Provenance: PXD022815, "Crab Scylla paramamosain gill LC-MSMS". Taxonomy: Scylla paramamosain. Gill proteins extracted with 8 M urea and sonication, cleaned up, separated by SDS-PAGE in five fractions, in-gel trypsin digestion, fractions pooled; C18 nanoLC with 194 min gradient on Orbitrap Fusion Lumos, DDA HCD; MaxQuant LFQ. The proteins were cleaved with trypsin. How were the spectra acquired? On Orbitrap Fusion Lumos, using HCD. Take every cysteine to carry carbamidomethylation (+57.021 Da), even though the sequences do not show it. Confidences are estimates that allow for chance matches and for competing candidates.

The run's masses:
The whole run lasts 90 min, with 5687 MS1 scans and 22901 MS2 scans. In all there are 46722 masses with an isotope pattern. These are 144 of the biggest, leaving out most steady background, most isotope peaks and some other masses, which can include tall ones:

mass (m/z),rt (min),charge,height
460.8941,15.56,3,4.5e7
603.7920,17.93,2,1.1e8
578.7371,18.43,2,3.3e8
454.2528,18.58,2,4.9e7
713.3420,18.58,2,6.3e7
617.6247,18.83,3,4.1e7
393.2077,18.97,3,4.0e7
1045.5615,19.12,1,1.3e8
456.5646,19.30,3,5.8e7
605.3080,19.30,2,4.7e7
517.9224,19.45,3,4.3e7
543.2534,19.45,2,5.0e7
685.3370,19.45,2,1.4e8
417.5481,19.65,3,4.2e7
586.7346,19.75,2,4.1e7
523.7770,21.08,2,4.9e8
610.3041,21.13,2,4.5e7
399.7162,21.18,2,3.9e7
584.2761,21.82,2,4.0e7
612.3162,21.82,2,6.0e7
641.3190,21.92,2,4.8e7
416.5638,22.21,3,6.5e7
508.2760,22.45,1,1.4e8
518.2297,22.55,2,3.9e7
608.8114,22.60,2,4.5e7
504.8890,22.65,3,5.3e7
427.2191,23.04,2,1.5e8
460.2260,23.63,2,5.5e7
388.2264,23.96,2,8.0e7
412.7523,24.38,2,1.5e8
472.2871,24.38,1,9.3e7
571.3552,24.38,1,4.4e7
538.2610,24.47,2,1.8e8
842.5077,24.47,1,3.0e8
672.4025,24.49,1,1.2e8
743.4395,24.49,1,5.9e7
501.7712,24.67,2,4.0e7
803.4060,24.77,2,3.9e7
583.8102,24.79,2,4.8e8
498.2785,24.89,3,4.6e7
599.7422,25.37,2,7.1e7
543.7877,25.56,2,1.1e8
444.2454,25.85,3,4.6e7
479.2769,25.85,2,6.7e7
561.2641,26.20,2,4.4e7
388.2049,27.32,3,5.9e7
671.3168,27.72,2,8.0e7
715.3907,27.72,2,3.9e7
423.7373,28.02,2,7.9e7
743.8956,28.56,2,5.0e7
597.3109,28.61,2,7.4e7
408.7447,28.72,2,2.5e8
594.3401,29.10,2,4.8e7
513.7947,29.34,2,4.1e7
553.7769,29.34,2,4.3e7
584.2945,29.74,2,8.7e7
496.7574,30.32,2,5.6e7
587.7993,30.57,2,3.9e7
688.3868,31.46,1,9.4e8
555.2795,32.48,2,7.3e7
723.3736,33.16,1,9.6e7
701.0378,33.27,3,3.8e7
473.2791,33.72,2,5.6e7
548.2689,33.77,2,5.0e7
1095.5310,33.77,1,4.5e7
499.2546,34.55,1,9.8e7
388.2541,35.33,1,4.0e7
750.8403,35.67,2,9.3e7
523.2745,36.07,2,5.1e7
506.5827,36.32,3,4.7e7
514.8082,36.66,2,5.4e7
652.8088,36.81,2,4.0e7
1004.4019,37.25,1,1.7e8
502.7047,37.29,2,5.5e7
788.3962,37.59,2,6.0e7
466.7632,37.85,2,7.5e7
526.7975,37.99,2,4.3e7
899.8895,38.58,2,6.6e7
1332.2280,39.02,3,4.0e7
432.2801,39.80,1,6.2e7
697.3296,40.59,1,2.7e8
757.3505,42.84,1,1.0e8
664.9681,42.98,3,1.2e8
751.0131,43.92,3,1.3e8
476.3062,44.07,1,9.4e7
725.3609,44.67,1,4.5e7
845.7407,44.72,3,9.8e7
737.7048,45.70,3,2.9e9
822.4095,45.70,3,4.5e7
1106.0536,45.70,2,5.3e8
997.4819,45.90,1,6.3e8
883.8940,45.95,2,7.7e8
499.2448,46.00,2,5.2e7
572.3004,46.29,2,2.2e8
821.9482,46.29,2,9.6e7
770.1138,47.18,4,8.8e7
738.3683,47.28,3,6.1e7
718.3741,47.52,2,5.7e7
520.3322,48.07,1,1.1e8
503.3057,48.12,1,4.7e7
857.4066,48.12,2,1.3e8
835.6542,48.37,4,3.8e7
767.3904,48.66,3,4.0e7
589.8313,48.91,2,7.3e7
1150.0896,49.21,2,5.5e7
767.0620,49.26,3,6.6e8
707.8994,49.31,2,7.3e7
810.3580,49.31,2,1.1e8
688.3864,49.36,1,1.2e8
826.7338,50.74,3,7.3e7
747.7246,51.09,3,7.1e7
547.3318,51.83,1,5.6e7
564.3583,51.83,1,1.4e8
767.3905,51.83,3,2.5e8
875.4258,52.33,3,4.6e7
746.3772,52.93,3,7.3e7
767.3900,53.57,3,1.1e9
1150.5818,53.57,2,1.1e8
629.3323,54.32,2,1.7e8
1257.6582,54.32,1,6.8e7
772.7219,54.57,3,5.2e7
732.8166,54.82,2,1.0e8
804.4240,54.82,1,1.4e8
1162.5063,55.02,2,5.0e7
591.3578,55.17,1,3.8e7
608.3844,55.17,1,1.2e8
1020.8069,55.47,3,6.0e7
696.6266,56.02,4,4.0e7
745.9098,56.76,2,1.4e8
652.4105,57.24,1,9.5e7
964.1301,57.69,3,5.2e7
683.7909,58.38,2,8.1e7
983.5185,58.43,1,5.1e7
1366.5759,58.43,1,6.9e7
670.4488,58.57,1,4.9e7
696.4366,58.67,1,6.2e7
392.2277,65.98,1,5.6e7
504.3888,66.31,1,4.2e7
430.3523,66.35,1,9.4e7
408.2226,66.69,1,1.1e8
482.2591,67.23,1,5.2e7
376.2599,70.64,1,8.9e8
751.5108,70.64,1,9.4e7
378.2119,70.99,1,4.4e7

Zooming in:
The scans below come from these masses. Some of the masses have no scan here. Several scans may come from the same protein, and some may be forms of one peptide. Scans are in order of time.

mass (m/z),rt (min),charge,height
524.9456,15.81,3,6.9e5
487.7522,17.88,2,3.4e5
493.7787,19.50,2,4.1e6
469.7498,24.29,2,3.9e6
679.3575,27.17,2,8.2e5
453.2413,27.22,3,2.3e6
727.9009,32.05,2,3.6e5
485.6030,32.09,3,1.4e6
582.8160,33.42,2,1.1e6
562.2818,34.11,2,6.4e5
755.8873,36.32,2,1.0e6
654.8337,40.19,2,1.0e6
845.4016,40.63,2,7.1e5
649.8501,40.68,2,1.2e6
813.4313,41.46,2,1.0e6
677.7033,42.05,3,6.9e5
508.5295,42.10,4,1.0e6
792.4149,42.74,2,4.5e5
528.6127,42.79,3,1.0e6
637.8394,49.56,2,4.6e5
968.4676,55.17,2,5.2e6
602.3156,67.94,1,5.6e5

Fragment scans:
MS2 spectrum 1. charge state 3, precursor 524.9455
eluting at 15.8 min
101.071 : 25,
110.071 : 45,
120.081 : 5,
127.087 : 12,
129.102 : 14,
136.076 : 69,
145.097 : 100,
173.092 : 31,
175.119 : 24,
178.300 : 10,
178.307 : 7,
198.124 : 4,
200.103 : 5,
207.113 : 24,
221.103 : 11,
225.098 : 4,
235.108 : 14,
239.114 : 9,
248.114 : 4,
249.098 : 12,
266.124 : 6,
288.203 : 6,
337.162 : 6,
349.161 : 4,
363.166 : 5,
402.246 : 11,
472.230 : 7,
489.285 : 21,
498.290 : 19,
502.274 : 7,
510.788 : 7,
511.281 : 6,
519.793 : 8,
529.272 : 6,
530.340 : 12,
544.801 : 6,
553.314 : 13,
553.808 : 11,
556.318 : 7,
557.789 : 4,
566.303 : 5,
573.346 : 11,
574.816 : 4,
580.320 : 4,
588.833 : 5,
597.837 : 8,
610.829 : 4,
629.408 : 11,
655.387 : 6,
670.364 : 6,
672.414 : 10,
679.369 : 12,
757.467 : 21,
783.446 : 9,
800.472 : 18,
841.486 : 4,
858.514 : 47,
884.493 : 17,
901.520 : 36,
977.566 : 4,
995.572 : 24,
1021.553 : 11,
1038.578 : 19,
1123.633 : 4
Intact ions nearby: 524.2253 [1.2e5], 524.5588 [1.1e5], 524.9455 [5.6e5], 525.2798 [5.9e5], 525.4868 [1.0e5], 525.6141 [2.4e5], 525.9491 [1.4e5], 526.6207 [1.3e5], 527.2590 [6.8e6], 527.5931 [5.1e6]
Rank 1: unidentified

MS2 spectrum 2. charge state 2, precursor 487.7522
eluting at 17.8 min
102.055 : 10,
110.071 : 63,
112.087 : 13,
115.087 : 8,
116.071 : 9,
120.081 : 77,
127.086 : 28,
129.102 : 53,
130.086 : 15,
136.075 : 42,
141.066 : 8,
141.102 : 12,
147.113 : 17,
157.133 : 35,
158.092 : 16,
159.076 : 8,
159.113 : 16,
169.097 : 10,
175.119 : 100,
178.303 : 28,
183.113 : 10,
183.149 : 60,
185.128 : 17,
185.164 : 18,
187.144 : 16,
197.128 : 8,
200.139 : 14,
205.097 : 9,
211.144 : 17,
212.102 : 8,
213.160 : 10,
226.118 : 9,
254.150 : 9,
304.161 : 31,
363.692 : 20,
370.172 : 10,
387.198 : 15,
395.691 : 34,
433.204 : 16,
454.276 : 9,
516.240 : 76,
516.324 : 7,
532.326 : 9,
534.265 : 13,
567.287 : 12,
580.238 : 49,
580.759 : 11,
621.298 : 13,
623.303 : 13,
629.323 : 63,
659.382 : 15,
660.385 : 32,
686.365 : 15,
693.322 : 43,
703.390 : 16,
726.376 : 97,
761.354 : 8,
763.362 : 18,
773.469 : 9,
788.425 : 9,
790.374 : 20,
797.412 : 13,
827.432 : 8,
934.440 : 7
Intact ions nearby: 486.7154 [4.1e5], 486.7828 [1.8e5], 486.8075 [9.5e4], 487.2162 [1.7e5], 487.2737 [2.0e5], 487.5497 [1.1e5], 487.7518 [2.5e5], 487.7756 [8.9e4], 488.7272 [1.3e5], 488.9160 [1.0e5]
Rank 1: IAPIM(ox)EER (prob. 99%)
From: alpha-L-fucosidase (O3P69_009521, A0AAW0SUV9)
Fragment annotation:
ion	m/z
E immonium	102.055
R-NH3 immonium	112.087
a2	157.133
y1-NH3	158.092
y1	175.119
b2	185.128
y2	304.161
y6-CH4SO²⁺	363.692
y6²⁺	395.691
y3	433.204
y4-CH4SO	516.240
y4	580.238
y5-CH4SO	629.323
y5	693.322
y6-CH4SO	726.376
y6	790.374
y7-CH4SO	797.412

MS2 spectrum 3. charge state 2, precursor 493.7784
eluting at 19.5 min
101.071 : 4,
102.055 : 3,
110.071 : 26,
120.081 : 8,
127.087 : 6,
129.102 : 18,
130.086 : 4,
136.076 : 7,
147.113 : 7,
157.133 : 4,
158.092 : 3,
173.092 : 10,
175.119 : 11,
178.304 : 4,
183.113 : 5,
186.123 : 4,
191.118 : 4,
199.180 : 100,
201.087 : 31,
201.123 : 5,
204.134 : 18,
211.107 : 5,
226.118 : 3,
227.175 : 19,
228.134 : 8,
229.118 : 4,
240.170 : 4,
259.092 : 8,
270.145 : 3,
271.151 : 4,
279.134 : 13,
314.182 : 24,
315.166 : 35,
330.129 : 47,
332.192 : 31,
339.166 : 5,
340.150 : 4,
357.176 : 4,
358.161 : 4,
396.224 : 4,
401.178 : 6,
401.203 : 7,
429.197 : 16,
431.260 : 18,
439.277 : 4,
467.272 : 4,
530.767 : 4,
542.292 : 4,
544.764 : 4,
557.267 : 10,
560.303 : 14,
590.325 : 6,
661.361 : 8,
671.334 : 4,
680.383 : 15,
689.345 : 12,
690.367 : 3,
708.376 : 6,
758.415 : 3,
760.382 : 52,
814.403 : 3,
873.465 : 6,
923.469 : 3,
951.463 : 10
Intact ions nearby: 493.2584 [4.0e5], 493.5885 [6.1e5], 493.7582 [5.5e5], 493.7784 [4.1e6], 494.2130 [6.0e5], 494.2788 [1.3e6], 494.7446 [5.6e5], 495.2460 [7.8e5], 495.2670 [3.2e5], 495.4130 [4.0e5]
Rank 1: LIAEEVQGK (prob. 99%)
From: a variant or close relative of 40S ribosomal protein S3a (D2DT31)
Fragment annotation:
ion	m/z
Q immonium	101.071
E immonium	102.055
y1-H2O	129.102
y1-NH3	130.086
y1	147.113
int(AE-CO)	173.092
y2-H2O	186.123
a2	199.180
int(AE)	201.087
int(EV-CO)	201.123
y2	204.134
int(EV-H2O)	211.107
b2	227.175
int(VQ)	228.134
int(EV)	229.118
int(EE)	259.092
y3-H2O	314.182
y3-NH3	315.166
int(AEE)	330.129
y3	332.192
int(EVQ-H2O)	339.166
int(EEV-H2O)	340.150
int(EVQ)	357.176
int(EEV)	358.161
int(AEEV)	429.197
y4	431.260
y5-H2O	542.292
y5	560.303
y6-H2O	671.334
y6	689.345
y7	760.382
y8	873.465

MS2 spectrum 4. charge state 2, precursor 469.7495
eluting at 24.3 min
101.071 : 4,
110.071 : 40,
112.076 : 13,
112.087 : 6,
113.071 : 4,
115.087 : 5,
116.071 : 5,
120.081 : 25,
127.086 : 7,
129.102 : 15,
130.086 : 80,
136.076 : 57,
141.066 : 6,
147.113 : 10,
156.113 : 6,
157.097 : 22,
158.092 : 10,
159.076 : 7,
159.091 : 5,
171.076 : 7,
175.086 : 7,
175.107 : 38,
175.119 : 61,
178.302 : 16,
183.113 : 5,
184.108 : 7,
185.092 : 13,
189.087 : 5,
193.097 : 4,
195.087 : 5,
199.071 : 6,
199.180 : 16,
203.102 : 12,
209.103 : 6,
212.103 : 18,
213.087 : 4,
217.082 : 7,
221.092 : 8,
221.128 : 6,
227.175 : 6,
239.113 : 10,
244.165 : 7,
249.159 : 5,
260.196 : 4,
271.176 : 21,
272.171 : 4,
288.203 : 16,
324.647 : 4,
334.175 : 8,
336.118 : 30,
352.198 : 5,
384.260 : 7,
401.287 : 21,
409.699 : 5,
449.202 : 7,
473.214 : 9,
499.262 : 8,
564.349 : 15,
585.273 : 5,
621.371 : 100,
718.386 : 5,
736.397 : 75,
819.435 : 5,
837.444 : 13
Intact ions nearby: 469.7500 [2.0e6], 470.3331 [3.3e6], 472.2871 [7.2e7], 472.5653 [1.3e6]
Rank 1: TTDGYILR (prob. 99%)
From: 40S ribosomal protein S3a (D2DT31)
Fragment annotation:
ion	m/z
R-NH3 immonium	112.087
Y immonium	136.076
y1-NH3	158.092
a2	175.107
y1	175.119
b2-H2O	185.092
int(TD-CO)	189.087
int(GY-CO)	193.097
int(TD-H2O)	199.071
int(IL-CO)	199.180
b2	203.102
int(TD)	217.082
int(GY)	221.092
int(IL)	227.175
y2-NH3	271.176
y2	288.203
int(GYI)	334.175
int(DGY)	336.118
y3-NH3	384.260
y3	401.287
int(DGYI)	449.202
y4	564.349
y5	621.371
y6-H2O	718.386
y6	736.397
y7-H2O	819.435
y7	837.444

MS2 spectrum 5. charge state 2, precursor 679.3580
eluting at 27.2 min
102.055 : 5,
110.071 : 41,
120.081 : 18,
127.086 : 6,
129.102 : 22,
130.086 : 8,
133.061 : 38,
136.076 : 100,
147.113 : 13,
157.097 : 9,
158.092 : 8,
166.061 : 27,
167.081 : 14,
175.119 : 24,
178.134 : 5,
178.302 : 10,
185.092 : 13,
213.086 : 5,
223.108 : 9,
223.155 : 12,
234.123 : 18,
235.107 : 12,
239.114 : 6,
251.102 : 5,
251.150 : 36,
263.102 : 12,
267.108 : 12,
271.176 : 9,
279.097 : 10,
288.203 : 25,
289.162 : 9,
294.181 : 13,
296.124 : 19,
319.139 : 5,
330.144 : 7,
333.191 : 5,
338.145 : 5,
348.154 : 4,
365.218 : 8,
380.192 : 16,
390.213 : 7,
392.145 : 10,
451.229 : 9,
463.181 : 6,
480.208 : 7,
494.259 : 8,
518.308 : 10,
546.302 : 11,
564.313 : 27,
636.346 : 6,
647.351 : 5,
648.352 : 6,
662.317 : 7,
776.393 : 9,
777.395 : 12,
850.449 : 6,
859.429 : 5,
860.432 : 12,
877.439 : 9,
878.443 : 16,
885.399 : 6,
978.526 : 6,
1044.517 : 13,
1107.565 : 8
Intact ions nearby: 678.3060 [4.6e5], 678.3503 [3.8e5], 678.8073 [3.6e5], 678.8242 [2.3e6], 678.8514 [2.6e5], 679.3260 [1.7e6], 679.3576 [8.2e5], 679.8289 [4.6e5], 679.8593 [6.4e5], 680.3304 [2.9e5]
Rank 1: IHEALNSVEAFK (prob. 99%)
From: maleylacetoacetate isomerase (O3P69_003691, A0AAW0UGG4)
Fragment annotation:
ion	m/z
E immonium	102.055
H immonium	110.071
F immonium	120.081
y1-H2O	129.102
y1-NH3	130.086
y1	147.113
a2	223.155
b2	251.150
y2	294.181
int(EAF-H2O)	330.144
int(HEA)	338.145
int(EAF)	348.154
y3	365.218
b3	380.192
b4	451.229
y4	494.259
b5-H2O	546.302
b5	564.313
y7-H2O	776.393
y9	978.526
y10	1107.565

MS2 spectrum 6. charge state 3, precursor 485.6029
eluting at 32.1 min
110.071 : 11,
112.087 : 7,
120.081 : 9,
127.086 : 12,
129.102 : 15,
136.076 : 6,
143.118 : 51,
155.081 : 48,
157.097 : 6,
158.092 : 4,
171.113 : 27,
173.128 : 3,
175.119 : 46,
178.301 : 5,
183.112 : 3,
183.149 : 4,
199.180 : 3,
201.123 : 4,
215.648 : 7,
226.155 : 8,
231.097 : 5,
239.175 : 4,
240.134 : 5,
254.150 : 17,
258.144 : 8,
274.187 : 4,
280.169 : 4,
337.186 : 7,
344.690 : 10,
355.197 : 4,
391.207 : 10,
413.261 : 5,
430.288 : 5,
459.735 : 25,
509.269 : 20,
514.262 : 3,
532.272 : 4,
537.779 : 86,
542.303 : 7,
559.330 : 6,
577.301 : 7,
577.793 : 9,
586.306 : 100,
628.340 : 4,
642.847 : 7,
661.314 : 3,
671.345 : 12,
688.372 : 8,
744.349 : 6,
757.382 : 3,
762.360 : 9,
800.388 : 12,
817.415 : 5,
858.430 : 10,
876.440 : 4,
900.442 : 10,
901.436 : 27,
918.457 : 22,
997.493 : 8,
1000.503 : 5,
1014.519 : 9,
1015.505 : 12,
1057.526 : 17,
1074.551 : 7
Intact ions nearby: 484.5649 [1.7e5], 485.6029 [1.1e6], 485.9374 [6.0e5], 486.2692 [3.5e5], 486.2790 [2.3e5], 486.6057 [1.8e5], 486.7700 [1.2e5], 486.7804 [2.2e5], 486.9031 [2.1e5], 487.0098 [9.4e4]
Rank 1: GLLPGVTEEEVRR (prob. 99%)
From: Lipocalin/cytosolic fatty-acid binding domain-containing protein (O3P69_005042, A0AAW0UB58)
Fragment annotation:
ion	m/z
R-NH3 immonium	112.087
int(PG-CO)	127.086
int(GV-CO)	129.102
a2	143.118
int(PG)	155.081
int(GV)	157.097
y1-NH3	158.092
b2	171.113
int(VT-CO)	173.128
y1	175.119
int(VT-H2O)	183.112
int(VT)	201.123
y3²⁺	215.648
int(TE)	231.097
int(GVT-H2O)	240.134
int(PGV)	254.150
int(GVT)	258.144
y4²⁺	280.169
y5²⁺	344.690
int(PGVT)	355.197
y10³⁺	391.207
y3-NH3	413.261
y3	430.288
y7²⁺	459.735
y8²⁺	509.269
int(EEVR)	514.262
y9²⁺	537.779
y4-NH3	542.303
y4	559.330
y10-H2O²⁺	577.301
y10-NH3²⁺	577.793
y10²⁺	586.306
y11²⁺	642.847
y5-NH3	671.345
y5	688.372
y6-NH3	800.388
y6	817.415
y7-NH3	901.436
y7	918.457
y8-NH3	1000.503
y9-NH3	1057.526
y9	1074.551

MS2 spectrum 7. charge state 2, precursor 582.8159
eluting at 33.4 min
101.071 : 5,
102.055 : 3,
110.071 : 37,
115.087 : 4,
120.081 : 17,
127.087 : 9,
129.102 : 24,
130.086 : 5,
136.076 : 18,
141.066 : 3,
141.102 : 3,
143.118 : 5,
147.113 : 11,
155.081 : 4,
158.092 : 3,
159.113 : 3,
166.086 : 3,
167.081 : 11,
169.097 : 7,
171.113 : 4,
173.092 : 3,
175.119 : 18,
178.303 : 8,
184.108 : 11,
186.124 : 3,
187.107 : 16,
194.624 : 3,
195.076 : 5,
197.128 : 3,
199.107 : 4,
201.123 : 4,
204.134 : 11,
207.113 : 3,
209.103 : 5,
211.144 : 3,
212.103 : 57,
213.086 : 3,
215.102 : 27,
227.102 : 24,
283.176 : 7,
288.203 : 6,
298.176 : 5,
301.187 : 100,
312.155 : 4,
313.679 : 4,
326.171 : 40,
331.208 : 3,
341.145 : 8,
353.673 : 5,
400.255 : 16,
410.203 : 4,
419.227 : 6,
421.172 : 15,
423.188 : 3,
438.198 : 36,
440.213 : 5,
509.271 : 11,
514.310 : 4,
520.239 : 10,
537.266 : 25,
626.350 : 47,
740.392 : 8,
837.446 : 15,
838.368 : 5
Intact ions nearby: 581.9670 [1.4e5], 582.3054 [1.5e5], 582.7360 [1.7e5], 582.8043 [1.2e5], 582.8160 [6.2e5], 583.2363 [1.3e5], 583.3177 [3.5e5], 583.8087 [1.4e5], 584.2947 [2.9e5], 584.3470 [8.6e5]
Rank 1: VDIPNPEVPGK (prob. 99%)
From: Lipocalin/cytosolic fatty-acid binding domain-containing protein (O3P69_005042, A0AAW0UB58)
Fragment annotation:
ion	m/z
E immonium	102.055
y1-H2O	129.102
y1-NH3	130.086
y1	147.113
y2-H2O	186.124
a2	187.107
y2	204.134
b2	215.102
y3-H2O	283.176
y3	301.187
y6²⁺	313.679
int(DIP)	326.171
int(NPE)	341.145
y4	400.255
y8²⁺	419.227
int(PNPE)	438.198
int(DIPN)	440.213
int(PNPEV)	537.266
y6	626.350
y7	740.392
y8	837.446

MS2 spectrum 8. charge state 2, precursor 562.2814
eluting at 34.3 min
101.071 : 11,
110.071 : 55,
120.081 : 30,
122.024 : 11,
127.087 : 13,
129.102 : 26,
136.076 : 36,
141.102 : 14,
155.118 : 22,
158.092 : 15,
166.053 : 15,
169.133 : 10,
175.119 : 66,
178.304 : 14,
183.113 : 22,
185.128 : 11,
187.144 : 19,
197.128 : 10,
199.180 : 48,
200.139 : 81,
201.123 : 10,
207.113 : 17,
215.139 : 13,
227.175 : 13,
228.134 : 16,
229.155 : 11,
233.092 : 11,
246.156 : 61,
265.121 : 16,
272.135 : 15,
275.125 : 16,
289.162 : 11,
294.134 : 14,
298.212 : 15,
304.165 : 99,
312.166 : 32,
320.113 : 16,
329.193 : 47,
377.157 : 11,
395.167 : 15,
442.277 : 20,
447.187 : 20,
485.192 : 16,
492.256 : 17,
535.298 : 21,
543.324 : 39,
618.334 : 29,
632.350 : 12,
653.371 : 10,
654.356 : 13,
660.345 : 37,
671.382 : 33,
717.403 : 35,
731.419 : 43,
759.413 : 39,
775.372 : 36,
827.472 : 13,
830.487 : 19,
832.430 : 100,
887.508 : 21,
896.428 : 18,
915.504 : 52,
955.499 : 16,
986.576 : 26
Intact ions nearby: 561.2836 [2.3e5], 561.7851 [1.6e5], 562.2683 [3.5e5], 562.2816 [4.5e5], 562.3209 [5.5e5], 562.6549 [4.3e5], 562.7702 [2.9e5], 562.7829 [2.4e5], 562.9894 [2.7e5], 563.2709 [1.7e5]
Rank 1: NIDVM(ox)FVNR (prob. 99%)
From: Lipocalin/cytosolic fatty-acid binding domain-containing protein (O3P69_005042, A0AAW0UB58)
Fragment annotation:
ion	m/z
F immonium	120.081
y1-NH3	158.092
y1	175.119
a2	200.139
b2	228.134
y2-NH3	272.135
y2	289.162
y4	535.298
y5-CH4SO	618.334
y6-CH4SO	717.403
y7-CH4SO	832.430
y7	896.428

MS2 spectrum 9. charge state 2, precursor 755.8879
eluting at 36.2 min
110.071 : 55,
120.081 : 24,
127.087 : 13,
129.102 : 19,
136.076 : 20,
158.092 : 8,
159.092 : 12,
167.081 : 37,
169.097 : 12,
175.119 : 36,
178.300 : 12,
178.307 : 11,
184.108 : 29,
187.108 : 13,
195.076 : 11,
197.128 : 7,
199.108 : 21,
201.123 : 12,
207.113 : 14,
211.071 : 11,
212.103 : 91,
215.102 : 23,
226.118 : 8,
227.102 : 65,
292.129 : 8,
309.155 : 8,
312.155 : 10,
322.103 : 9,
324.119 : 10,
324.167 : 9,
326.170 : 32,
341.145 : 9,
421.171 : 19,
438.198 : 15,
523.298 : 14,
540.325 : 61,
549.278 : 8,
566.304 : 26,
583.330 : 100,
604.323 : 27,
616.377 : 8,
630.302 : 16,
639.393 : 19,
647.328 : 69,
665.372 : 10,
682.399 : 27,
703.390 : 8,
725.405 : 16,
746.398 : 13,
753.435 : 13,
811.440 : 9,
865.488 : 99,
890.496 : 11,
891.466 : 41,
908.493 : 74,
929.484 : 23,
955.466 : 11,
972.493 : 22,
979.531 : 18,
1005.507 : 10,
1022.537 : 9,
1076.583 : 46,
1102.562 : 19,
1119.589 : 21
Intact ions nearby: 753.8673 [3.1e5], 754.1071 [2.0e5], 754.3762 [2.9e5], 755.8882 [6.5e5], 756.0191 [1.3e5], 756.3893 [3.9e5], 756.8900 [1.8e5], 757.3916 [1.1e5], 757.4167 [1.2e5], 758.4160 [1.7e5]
Rank 1: VDIPNPEVPGK(carb)M(ox)R (prob. 40%); something else (prob. 60%)
From: Lipocalin/cytosolic fatty-acid binding domain-containing protein (O3P69_005042, A0AAW0UB58), if the peptide is right
Fragment annotation:
ion	m/z
y1-NH3	158.092
y1	175.119
a2	187.108
b2	215.102
y5-CH4SO	583.330
y5-NH3	630.302
y5	647.328
y6-CH4SO	682.399
y6	746.398
y7-CH4SO	811.440
y8-CH4SO	908.493
y8-NH3	955.466
y8	972.493
y9-CH4SO	1022.537
y10-CH4SO	1119.589

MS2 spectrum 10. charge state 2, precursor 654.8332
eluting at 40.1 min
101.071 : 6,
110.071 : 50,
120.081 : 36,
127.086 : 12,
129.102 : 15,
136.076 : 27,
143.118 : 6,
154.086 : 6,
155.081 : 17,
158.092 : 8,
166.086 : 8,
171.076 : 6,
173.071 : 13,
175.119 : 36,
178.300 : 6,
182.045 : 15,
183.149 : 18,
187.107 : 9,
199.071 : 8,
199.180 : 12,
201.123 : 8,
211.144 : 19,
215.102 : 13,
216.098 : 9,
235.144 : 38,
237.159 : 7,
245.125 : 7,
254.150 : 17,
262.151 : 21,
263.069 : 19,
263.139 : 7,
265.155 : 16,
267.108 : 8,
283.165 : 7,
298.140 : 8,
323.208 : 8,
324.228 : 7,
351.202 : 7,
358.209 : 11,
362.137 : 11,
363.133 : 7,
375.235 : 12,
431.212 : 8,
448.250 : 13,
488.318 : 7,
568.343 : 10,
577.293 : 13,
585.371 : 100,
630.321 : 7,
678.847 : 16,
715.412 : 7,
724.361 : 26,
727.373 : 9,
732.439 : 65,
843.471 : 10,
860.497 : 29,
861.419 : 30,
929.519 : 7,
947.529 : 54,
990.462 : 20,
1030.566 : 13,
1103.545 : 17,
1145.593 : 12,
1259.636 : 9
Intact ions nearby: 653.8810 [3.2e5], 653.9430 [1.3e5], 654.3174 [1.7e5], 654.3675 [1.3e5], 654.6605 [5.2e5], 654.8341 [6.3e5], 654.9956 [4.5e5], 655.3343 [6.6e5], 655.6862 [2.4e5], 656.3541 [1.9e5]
Rank 1: VDM(ox)SQFPIISR (prob. 99%)
From: maleylacetoacetate isomerase (O3P69_003691, A0AAW0UGG4)
Fragment annotation:
ion	m/z
Q immonium	101.071
F immonium	120.081
y1-NH3	158.092
y1	175.119
int(PI-CO)	183.149
a2	187.107
int(IS)	201.123
int(PI)	211.144
b2	215.102
int(SQ)	216.098
y2-NH3	245.125
y2	262.151
int(DM(ox))	263.069
b3-CH4SO	298.140
int(PII)	324.228
y3-NH3	358.209
b3	362.137
int(M(ox)SQ)	363.133
y3	375.235
y4	488.318
y5-NH3	568.343
y5	585.371
y6-NH3	715.412
y6	732.439
y7-NH3	843.471
y7	860.497
y8-H2O	929.519
y8	947.529
y9-CH4SO	1030.566
y10-CH4SO	1145.593

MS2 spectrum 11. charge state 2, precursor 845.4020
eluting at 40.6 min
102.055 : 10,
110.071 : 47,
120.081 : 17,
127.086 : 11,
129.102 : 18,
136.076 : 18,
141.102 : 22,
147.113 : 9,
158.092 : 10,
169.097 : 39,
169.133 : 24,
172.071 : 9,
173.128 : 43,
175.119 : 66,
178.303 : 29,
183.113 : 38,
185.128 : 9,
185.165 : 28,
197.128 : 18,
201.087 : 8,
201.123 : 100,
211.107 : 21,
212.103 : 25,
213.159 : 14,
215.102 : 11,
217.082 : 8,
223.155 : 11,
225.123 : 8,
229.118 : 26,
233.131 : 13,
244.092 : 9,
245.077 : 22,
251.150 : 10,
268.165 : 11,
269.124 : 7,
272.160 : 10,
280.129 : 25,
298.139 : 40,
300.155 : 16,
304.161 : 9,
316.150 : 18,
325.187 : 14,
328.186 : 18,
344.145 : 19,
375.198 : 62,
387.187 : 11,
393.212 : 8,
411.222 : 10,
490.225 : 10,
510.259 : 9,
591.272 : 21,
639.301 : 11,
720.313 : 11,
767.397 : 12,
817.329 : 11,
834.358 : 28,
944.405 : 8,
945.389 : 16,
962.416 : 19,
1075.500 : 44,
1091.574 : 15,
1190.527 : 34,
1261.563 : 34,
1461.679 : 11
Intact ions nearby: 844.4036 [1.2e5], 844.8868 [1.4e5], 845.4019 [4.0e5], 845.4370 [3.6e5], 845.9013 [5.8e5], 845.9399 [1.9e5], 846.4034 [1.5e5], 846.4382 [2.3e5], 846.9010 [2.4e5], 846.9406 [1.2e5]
Rank 1: EVSLADLQNETDAER (prob. 99%)
From: 40S ribosomal protein S3a (D2DT31)
Fragment annotation:
ion	m/z
a1	102.055
y1-NH3	158.092
y1	175.119
int(LA)	185.128
int(AE)	201.087
a2	201.123
b2-H2O	211.107
int(TD)	217.082
b2	229.118
int(NE)	244.092
int(SLA)	272.160
b3-H2O	298.139
int(LAD)	300.155
y2	304.161
b3	316.150
y3	375.198
int(SLAD)	387.187
b4-H2O	411.222
y4	490.225
y5	591.272
y6	720.313
y7-NH3	817.329
y7	834.358
y8-H2O	944.405
y8-NH3	945.389
y8	962.416
y9	1075.500
y10	1190.527
y11	1261.563
y13	1461.679

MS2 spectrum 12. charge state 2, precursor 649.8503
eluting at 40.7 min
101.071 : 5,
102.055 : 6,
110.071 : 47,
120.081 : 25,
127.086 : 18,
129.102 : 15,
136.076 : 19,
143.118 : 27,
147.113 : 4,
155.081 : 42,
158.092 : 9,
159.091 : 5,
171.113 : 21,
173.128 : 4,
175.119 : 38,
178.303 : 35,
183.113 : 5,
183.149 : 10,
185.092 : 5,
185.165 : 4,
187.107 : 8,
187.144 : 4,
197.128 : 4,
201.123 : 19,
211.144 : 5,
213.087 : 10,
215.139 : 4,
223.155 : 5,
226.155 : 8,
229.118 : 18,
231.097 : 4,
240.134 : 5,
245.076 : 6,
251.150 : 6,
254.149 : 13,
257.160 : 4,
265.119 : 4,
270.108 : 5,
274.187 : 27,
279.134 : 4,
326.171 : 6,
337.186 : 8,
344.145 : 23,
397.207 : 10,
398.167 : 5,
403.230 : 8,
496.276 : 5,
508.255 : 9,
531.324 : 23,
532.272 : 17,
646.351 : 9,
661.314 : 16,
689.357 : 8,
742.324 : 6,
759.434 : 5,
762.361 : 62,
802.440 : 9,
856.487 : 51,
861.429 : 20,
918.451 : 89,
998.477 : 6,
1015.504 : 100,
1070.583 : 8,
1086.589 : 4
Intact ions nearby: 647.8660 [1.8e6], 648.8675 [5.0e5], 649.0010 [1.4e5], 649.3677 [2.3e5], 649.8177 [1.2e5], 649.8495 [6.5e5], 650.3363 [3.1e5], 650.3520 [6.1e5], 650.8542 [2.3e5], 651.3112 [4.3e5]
Compared with scan 6, the neutral mass is about 156.10 Da lighter. Shared peaks include that scan's b2 and y1. Moved by the same mass: that scan's y3 to 274.187 (y2 here), y4 to 403.230 (y3 here), y5 to 532.272 (y4 here), y6 to 661.314 (y5 here), y7 to 762.361 (y6 here).
Rank 1: GLLPGVTEEEVR (prob. 99%)
From: Lipocalin/cytosolic fatty-acid binding domain-containing protein (O3P69_005042, A0AAW0UB58)
Fragment annotation:
ion	m/z
E immonium	102.055
int(PG-CO)	127.086
a2	143.118
int(PG)	155.081
y1-NH3	158.092
b2	171.113
int(VT-CO)	173.128
y1	175.119
int(VT-H2O)	183.113
int(LP-CO)	183.149
int(VT)	201.123
int(LP)	211.144
int(TE-H2O)	213.087
int(EV)	229.118
int(TE)	231.097
int(PGV)	254.149
y2-NH3	257.160
y2	274.187
y3	403.230
y9²⁺	508.255
y4	532.272
y5	661.314
y6	762.361
y7	861.429
y8	918.451
y9-NH3	998.477
y9	1015.504

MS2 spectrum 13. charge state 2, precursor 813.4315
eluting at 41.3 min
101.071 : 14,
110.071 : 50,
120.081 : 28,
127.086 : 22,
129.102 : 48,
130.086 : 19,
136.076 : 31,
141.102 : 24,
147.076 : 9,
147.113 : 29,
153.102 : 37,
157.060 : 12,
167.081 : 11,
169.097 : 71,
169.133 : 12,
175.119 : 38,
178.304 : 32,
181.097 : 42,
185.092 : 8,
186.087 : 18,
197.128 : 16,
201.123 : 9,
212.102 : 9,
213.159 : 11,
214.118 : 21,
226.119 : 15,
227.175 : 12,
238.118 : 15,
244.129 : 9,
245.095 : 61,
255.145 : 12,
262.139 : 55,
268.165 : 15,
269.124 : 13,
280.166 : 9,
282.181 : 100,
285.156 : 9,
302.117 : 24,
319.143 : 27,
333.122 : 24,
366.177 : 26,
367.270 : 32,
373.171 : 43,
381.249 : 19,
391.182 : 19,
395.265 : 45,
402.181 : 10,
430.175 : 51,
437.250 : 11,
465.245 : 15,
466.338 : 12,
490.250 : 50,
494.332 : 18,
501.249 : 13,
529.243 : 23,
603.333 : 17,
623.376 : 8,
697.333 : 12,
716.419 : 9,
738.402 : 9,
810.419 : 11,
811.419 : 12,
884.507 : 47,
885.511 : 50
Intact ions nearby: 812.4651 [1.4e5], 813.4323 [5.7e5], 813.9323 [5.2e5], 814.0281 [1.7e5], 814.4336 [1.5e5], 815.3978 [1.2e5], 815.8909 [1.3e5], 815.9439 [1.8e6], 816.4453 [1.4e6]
Rank 1: VNPM(ox)GQVPALIVEDK (prob. 99%)
From: maleylacetoacetate isomerase (O3P69_003691, A0AAW0UGG4)
Fragment annotation:
ion	m/z
Q immonium	101.071
y1-H2O	129.102
y1-NH3	130.086
y1	147.113
b2	214.118
y2-H2O	244.129
y2	262.139
int(VPA)	268.165
int(PAL)	282.181
int(GQV)	285.156
int(PM(ox)G)	302.117
int(M(ox)GQ)	333.122
y3-H2O	373.171
int(VPAL)	381.249
y3	391.182
int(PALI)	395.265
int(PM(ox)GQ)	430.175
y4	490.250
int(PALIV)	494.332
int(PM(ox)GQV)	529.243
y5	603.333
int(PALIVE)	623.376
y6	716.419
y8	884.507
y8+i	885.511

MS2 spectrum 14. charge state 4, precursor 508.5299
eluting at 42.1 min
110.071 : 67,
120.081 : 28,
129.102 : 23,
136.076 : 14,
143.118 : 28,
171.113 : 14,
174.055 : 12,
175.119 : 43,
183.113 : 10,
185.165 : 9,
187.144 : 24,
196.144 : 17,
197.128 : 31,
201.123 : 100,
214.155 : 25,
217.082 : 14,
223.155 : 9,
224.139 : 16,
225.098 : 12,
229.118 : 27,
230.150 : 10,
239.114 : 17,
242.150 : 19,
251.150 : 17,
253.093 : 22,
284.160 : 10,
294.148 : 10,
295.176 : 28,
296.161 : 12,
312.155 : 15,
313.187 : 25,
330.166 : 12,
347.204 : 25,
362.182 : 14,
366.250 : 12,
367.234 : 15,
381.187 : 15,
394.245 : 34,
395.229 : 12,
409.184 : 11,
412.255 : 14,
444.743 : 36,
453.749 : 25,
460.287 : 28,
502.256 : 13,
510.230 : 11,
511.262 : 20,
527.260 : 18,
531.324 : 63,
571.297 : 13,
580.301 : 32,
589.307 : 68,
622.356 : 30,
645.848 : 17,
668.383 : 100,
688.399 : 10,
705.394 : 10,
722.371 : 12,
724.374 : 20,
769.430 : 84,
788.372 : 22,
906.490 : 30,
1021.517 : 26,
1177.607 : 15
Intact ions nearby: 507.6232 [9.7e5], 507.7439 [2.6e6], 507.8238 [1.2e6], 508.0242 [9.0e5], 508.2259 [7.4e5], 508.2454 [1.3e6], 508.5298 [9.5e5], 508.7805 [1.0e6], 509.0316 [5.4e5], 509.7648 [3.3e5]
Rank 1: QLAVLDTLGVDHTHAITAR (prob. 99%)
From: Lipocalin/cytosolic fatty-acid binding domain-containing protein (O3P69_005042, A0AAW0UB58)
Fragment annotation:
ion	m/z
H immonium	110.071
int(AV-CO)	143.118
int(AV)	171.113
y1	175.119
int(LD-CO)	201.123
a2	214.155
int(DT)	217.082
b2-H2O	224.139
int(DH-CO)	225.098
int(LD)	229.118
int(HT)	239.114
b2	242.150
int(DH)	253.093
b3-H2O	295.176
b3-NH3	296.161
int(LDT-H2O)	312.155
b3	313.187
int(LDT)	330.166
y3	347.204
b4-H2O	394.245
b4-NH3	395.229
int(GVDH)	409.184
b4	412.255
y8-H2O²⁺	444.743
y8²⁺	453.749
y4	460.287
y9-H2O²⁺	502.256
y9²⁺	511.262
y5	531.324
y11-H2O²⁺	580.301
y11²⁺	589.307
b6-H2O	622.356
y12²⁺	645.848
y6	668.383
y7	769.430
y8	906.490
y9	1021.517
y11	1177.607

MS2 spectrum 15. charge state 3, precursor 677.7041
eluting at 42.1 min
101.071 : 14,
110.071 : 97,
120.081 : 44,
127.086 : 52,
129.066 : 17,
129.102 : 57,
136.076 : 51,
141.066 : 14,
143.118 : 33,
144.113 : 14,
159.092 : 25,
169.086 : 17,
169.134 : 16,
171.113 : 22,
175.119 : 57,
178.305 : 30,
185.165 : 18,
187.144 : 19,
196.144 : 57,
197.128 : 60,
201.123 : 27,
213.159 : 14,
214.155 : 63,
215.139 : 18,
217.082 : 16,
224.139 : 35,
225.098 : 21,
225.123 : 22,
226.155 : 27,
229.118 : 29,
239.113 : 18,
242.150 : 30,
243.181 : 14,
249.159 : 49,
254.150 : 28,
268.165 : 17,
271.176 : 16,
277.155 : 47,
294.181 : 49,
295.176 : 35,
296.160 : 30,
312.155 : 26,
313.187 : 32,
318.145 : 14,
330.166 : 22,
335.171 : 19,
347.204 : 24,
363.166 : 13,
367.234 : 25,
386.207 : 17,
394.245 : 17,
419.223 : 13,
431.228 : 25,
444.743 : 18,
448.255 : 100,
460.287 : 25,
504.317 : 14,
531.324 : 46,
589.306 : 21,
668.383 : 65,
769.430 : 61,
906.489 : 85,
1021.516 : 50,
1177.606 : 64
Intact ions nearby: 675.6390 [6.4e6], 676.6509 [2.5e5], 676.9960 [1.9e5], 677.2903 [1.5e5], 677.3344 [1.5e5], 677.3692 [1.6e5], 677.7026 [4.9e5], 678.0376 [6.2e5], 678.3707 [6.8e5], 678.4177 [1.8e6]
Same neutral mass as scan 14, in a different charge state and at about the same time. Shared peaks include that scan's y4, y5, y6, y7, y8, y9, y11 and y11²⁺.
Rank 1: QLAVLDTLGVDHTHAITAR (prob. 99%)
From: Lipocalin/cytosolic fatty-acid binding domain-containing protein (O3P69_005042, A0AAW0UB58)
Fragment annotation:
ion	m/z
a1	101.071
H immonium	110.071
int(AV-CO)	143.118
int(AV)	171.113
y1	175.119
int(VL-CO)	185.165
int(TL-CO)	187.144
int(TL-H2O)	197.128
int(LD-CO)	201.123
int(VL)	213.159
a2	214.155
int(TL)	215.139
int(DT)	217.082
b2-H2O	224.139
b2-NH3	225.123
int(LD)	229.118
int(HT)	239.113
b2	242.150
b3-H2O	295.176
b3-NH3	296.160
int(LDT-H2O)	312.155
b3	313.187
int(LDT)	330.166
y3	347.204
b4-H2O	394.245
y8-H2O²⁺	444.743
y4	460.287
y5	531.324
y11²⁺	589.306
y6	668.383
y7	769.430
y8	906.489
y9	1021.516
y11	1177.606

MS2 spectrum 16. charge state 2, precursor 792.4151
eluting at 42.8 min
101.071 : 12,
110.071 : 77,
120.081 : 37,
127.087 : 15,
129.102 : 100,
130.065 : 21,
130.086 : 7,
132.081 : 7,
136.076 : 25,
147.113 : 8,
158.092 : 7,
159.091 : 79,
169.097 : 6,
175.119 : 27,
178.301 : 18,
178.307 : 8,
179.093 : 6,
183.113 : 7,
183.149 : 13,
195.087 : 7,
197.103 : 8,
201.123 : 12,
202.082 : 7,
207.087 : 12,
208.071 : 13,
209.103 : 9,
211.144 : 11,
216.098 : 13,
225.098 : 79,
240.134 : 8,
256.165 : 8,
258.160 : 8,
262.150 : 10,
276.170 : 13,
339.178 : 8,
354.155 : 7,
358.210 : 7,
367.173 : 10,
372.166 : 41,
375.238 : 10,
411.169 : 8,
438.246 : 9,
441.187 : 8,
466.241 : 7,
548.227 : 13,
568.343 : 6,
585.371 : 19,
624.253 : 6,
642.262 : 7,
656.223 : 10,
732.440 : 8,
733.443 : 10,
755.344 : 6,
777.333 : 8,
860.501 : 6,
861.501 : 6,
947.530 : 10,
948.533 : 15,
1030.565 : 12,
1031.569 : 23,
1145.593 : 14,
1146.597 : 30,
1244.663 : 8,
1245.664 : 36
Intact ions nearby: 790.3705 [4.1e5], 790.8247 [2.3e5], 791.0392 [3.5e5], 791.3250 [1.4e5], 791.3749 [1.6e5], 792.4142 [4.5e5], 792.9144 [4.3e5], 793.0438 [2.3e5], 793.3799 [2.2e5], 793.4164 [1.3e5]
Relative to scan 10, the neutral mass is about 275.16 Da heavier. The peaks in common include that scan's y1, y2, y5, y6, y7 and y8.
Rank 1: FKVDM(ox)SQFPIISR (prob. 95%)
From: maleylacetoacetate isomerase (O3P69_003691, A0AAW0UGG4)
Fragment annotation:
ion	m/z
Q immonium	101.071
F immonium	120.081
y1-NH3	158.092
y1	175.119
b2-H2O	258.160
y2	262.150
b2	276.170
b6-NH3²⁺	354.155
b3-NH3	358.210
b3	375.238
y5-NH3	568.343
y5	585.371
y6	732.440
y7	860.501
y7+i	861.501
y8	947.530
y9-CH4SO	1030.565
y10-CH4SO	1145.593
y11-CH4SO	1244.663

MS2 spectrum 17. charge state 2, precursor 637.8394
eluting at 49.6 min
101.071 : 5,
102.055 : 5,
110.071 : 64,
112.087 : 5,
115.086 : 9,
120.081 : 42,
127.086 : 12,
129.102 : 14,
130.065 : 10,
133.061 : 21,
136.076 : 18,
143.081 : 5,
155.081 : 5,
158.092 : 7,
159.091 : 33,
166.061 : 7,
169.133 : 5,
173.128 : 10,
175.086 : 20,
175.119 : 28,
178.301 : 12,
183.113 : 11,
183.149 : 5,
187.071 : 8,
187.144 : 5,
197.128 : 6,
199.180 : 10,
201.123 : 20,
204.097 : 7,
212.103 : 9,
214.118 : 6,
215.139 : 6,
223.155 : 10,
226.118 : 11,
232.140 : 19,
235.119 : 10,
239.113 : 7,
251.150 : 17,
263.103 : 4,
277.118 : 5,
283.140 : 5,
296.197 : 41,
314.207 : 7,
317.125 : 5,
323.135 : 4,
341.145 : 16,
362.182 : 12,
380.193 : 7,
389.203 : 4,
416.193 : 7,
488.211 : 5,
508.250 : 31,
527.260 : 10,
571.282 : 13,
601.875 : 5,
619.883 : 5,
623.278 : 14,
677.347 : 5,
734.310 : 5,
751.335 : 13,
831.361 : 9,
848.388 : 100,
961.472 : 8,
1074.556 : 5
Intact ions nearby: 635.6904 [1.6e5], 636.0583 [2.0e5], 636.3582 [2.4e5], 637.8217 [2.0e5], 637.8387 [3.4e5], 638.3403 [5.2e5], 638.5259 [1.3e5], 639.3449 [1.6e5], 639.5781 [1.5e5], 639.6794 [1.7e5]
Rank 1: LSLIPQDFEGR (prob. 99%)
From: Vacuolar protein sorting-associated protein 28 homolog (O3P69_019341, A0AAW0SWB7)
Fragment annotation:
ion	m/z
Q immonium	101.071
E immonium	102.055
R-NH3 immonium	112.087
F immonium	120.081
y1-NH3	158.092
a2	173.128
y1	175.119
b2-H2O	183.113
int(EG)	187.071
b2	201.123
int(PQ)	226.118
y2	232.140
int(DF)	263.103
int(FE)	277.118
b3-H2O	296.197
b3	314.207
int(PQD)	341.145
int(PQDF)	488.211
y4	508.250
y5	623.278
y6-NH3	734.310
y6	751.335
y7-NH3	831.361
y7	848.388
y8	961.472
y9	1074.556

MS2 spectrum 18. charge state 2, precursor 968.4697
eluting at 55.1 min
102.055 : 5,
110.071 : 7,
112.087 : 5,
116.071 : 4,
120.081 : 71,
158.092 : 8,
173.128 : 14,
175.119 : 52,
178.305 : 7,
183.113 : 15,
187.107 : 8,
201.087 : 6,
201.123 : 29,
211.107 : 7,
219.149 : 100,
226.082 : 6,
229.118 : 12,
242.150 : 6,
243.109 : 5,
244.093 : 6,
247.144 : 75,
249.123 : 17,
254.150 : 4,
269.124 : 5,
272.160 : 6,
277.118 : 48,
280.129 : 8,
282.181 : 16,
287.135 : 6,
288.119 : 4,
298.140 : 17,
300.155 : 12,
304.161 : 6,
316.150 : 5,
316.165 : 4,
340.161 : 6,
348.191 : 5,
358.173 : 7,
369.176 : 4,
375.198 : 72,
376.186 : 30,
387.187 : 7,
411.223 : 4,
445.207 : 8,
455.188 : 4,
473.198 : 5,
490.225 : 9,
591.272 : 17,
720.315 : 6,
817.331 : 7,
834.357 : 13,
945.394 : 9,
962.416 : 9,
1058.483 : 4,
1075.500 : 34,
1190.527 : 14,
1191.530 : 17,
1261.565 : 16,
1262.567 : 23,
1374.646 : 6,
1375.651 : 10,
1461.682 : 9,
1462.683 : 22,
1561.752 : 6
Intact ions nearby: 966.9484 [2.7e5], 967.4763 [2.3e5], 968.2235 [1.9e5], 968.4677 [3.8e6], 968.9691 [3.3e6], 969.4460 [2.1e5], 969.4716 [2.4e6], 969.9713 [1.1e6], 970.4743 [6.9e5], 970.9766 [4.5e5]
Compared with scan 11, this peptide measures about 246.14 Da heavier. The peaks in common include that scan's y5, y6, y7, y8, y9, y10, y11 and y13.
Rank 1: VFEVSLADLQNETDAER (prob. 99%)
From: 40S ribosomal protein S3a (D2DT31)
Fragment annotation:
ion	m/z
E immonium	102.055
R-NH3 immonium	112.087
F immonium	120.081
y1-NH3	158.092
int(SL-CO)	173.128
y1	175.119
int(SL-H2O)	183.113
int(VS)	187.107
int(AE)	201.087
int(SL)	201.123
int(EV-H2O)	211.107
a2	219.149
int(NE-H2O)	226.082
int(EV)	229.118
int(LQ)	242.150
int(QN)	243.109
int(NE)	244.093
b2	247.144
int(FE-CO)	249.123
int(SLA-H2O)	254.150
int(SLA)	272.160
int(FE)	277.118
y2-NH3	287.135
int(TDA)	288.119
int(EVS-H2O)	298.140
int(LAD)	300.155
y2	304.161
int(EVS)	316.150
a3	348.191
b3-H2O	358.173
y3	375.198
b3	376.186
int(SLAD)	387.187
y4-NH3	473.198
y4	490.225
y5	591.272
y6	720.315
y7-NH3	817.331
y7	834.357
y8-NH3	945.394
y8	962.416
y9-NH3	1058.483
y9	1075.500
y10	1190.527
y10+i	1191.530
y11	1261.565
y11+i	1262.567
y12	1374.646
y13	1461.682

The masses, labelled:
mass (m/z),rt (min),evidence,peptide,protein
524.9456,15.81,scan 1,unknown,-
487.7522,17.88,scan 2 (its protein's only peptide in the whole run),IAPIM(ox)EER,alpha-L-fucosidase (A0AAW0SUV9) (rests on one peptide)
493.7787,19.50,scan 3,LIAEEVQGK,a variant or close relative of 40S ribosomal protein S3a (D2DT31)
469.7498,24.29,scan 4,TTDGYILR,40S ribosomal protein S3a (D2DT31)
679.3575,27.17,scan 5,IHEALNSVEAFK,maleylacetoacetate isomerase (A0AAW0UGG4)
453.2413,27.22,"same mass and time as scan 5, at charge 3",IHEALNSVEAFK,maleylacetoacetate isomerase (A0AAW0UGG4)
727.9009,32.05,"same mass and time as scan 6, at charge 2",GLLPGVTEEEVRR,Lipocalin/cytosolic fatty-acid binding domain-containing protein (A0AAW0UB58)
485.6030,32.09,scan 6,GLLPGVTEEEVRR,Lipocalin/cytosolic fatty-acid binding domain-containing protein (A0AAW0UB58)
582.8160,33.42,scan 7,VDIPNPEVPGK,Lipocalin/cytosolic fatty-acid binding domain-containing protein (A0AAW0UB58)
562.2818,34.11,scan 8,NIDVM(ox)FVNR,Lipocalin/cytosolic fatty-acid binding domain-containing protein (A0AAW0UB58)
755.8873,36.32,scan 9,VDIPNPEVPGK(carb)M(ox)R (only a guess),"Lipocalin/cytosolic fatty-acid binding domain-containing protein (A0AAW0UB58), if the peptide is right"
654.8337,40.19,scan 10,VDM(ox)SQFPIISR,maleylacetoacetate isomerase (A0AAW0UGG4)
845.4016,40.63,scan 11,EVSLADLQNETDAER,40S ribosomal protein S3a (D2DT31)
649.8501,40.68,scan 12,GLLPGVTEEEVR,Lipocalin/cytosolic fatty-acid binding domain-containing protein (A0AAW0UB58)
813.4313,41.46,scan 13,VNPM(ox)GQVPALIVEDK,maleylacetoacetate isomerase (A0AAW0UGG4)
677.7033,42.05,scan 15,QLAVLDTLGVDHTHAITAR,Lipocalin/cytosolic fatty-acid binding domain-containing protein (A0AAW0UB58)
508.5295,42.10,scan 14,QLAVLDTLGVDHTHAITAR,Lipocalin/cytosolic fatty-acid binding domain-containing protein (A0AAW0UB58)
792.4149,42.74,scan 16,FKVDM(ox)SQFPIISR,maleylacetoacetate isomerase (A0AAW0UGG4)
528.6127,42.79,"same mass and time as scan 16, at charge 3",FKVDM(ox)SQFPIISR,maleylacetoacetate isomerase (A0AAW0UGG4)
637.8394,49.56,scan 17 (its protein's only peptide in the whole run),LSLIPQDFEGR,Vacuolar protein sorting-associated protein 28 homolog (A0AAW0SWB7) (rests on one peptide)
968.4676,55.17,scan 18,VFEVSLADLQNETDAER,40S ribosomal protein S3a (D2DT31)
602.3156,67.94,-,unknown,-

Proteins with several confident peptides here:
- Scans 3, 4, 11 and 18: 4 peptides of 40S ribosomal protein S3a (D2DT31) or of its close relatives.
- Scans 5, 10, 13 and 16: 4 peptides of maleylacetoacetate isomerase (O3P69_003691, A0AAW0UGG4). These scans cover residues 51-65 and 173-197 of its 212 residues.
- Scans 6, 7, 8, 12, 14 and 15: 5 peptides of Lipocalin/cytosolic fatty-acid binding domain-containing protein (O3P69_005042, A0AAW0UB58). These scans cover residues 96-125, 175-183 and 222-234 of its 281 residues. Scan 9 may belong here too.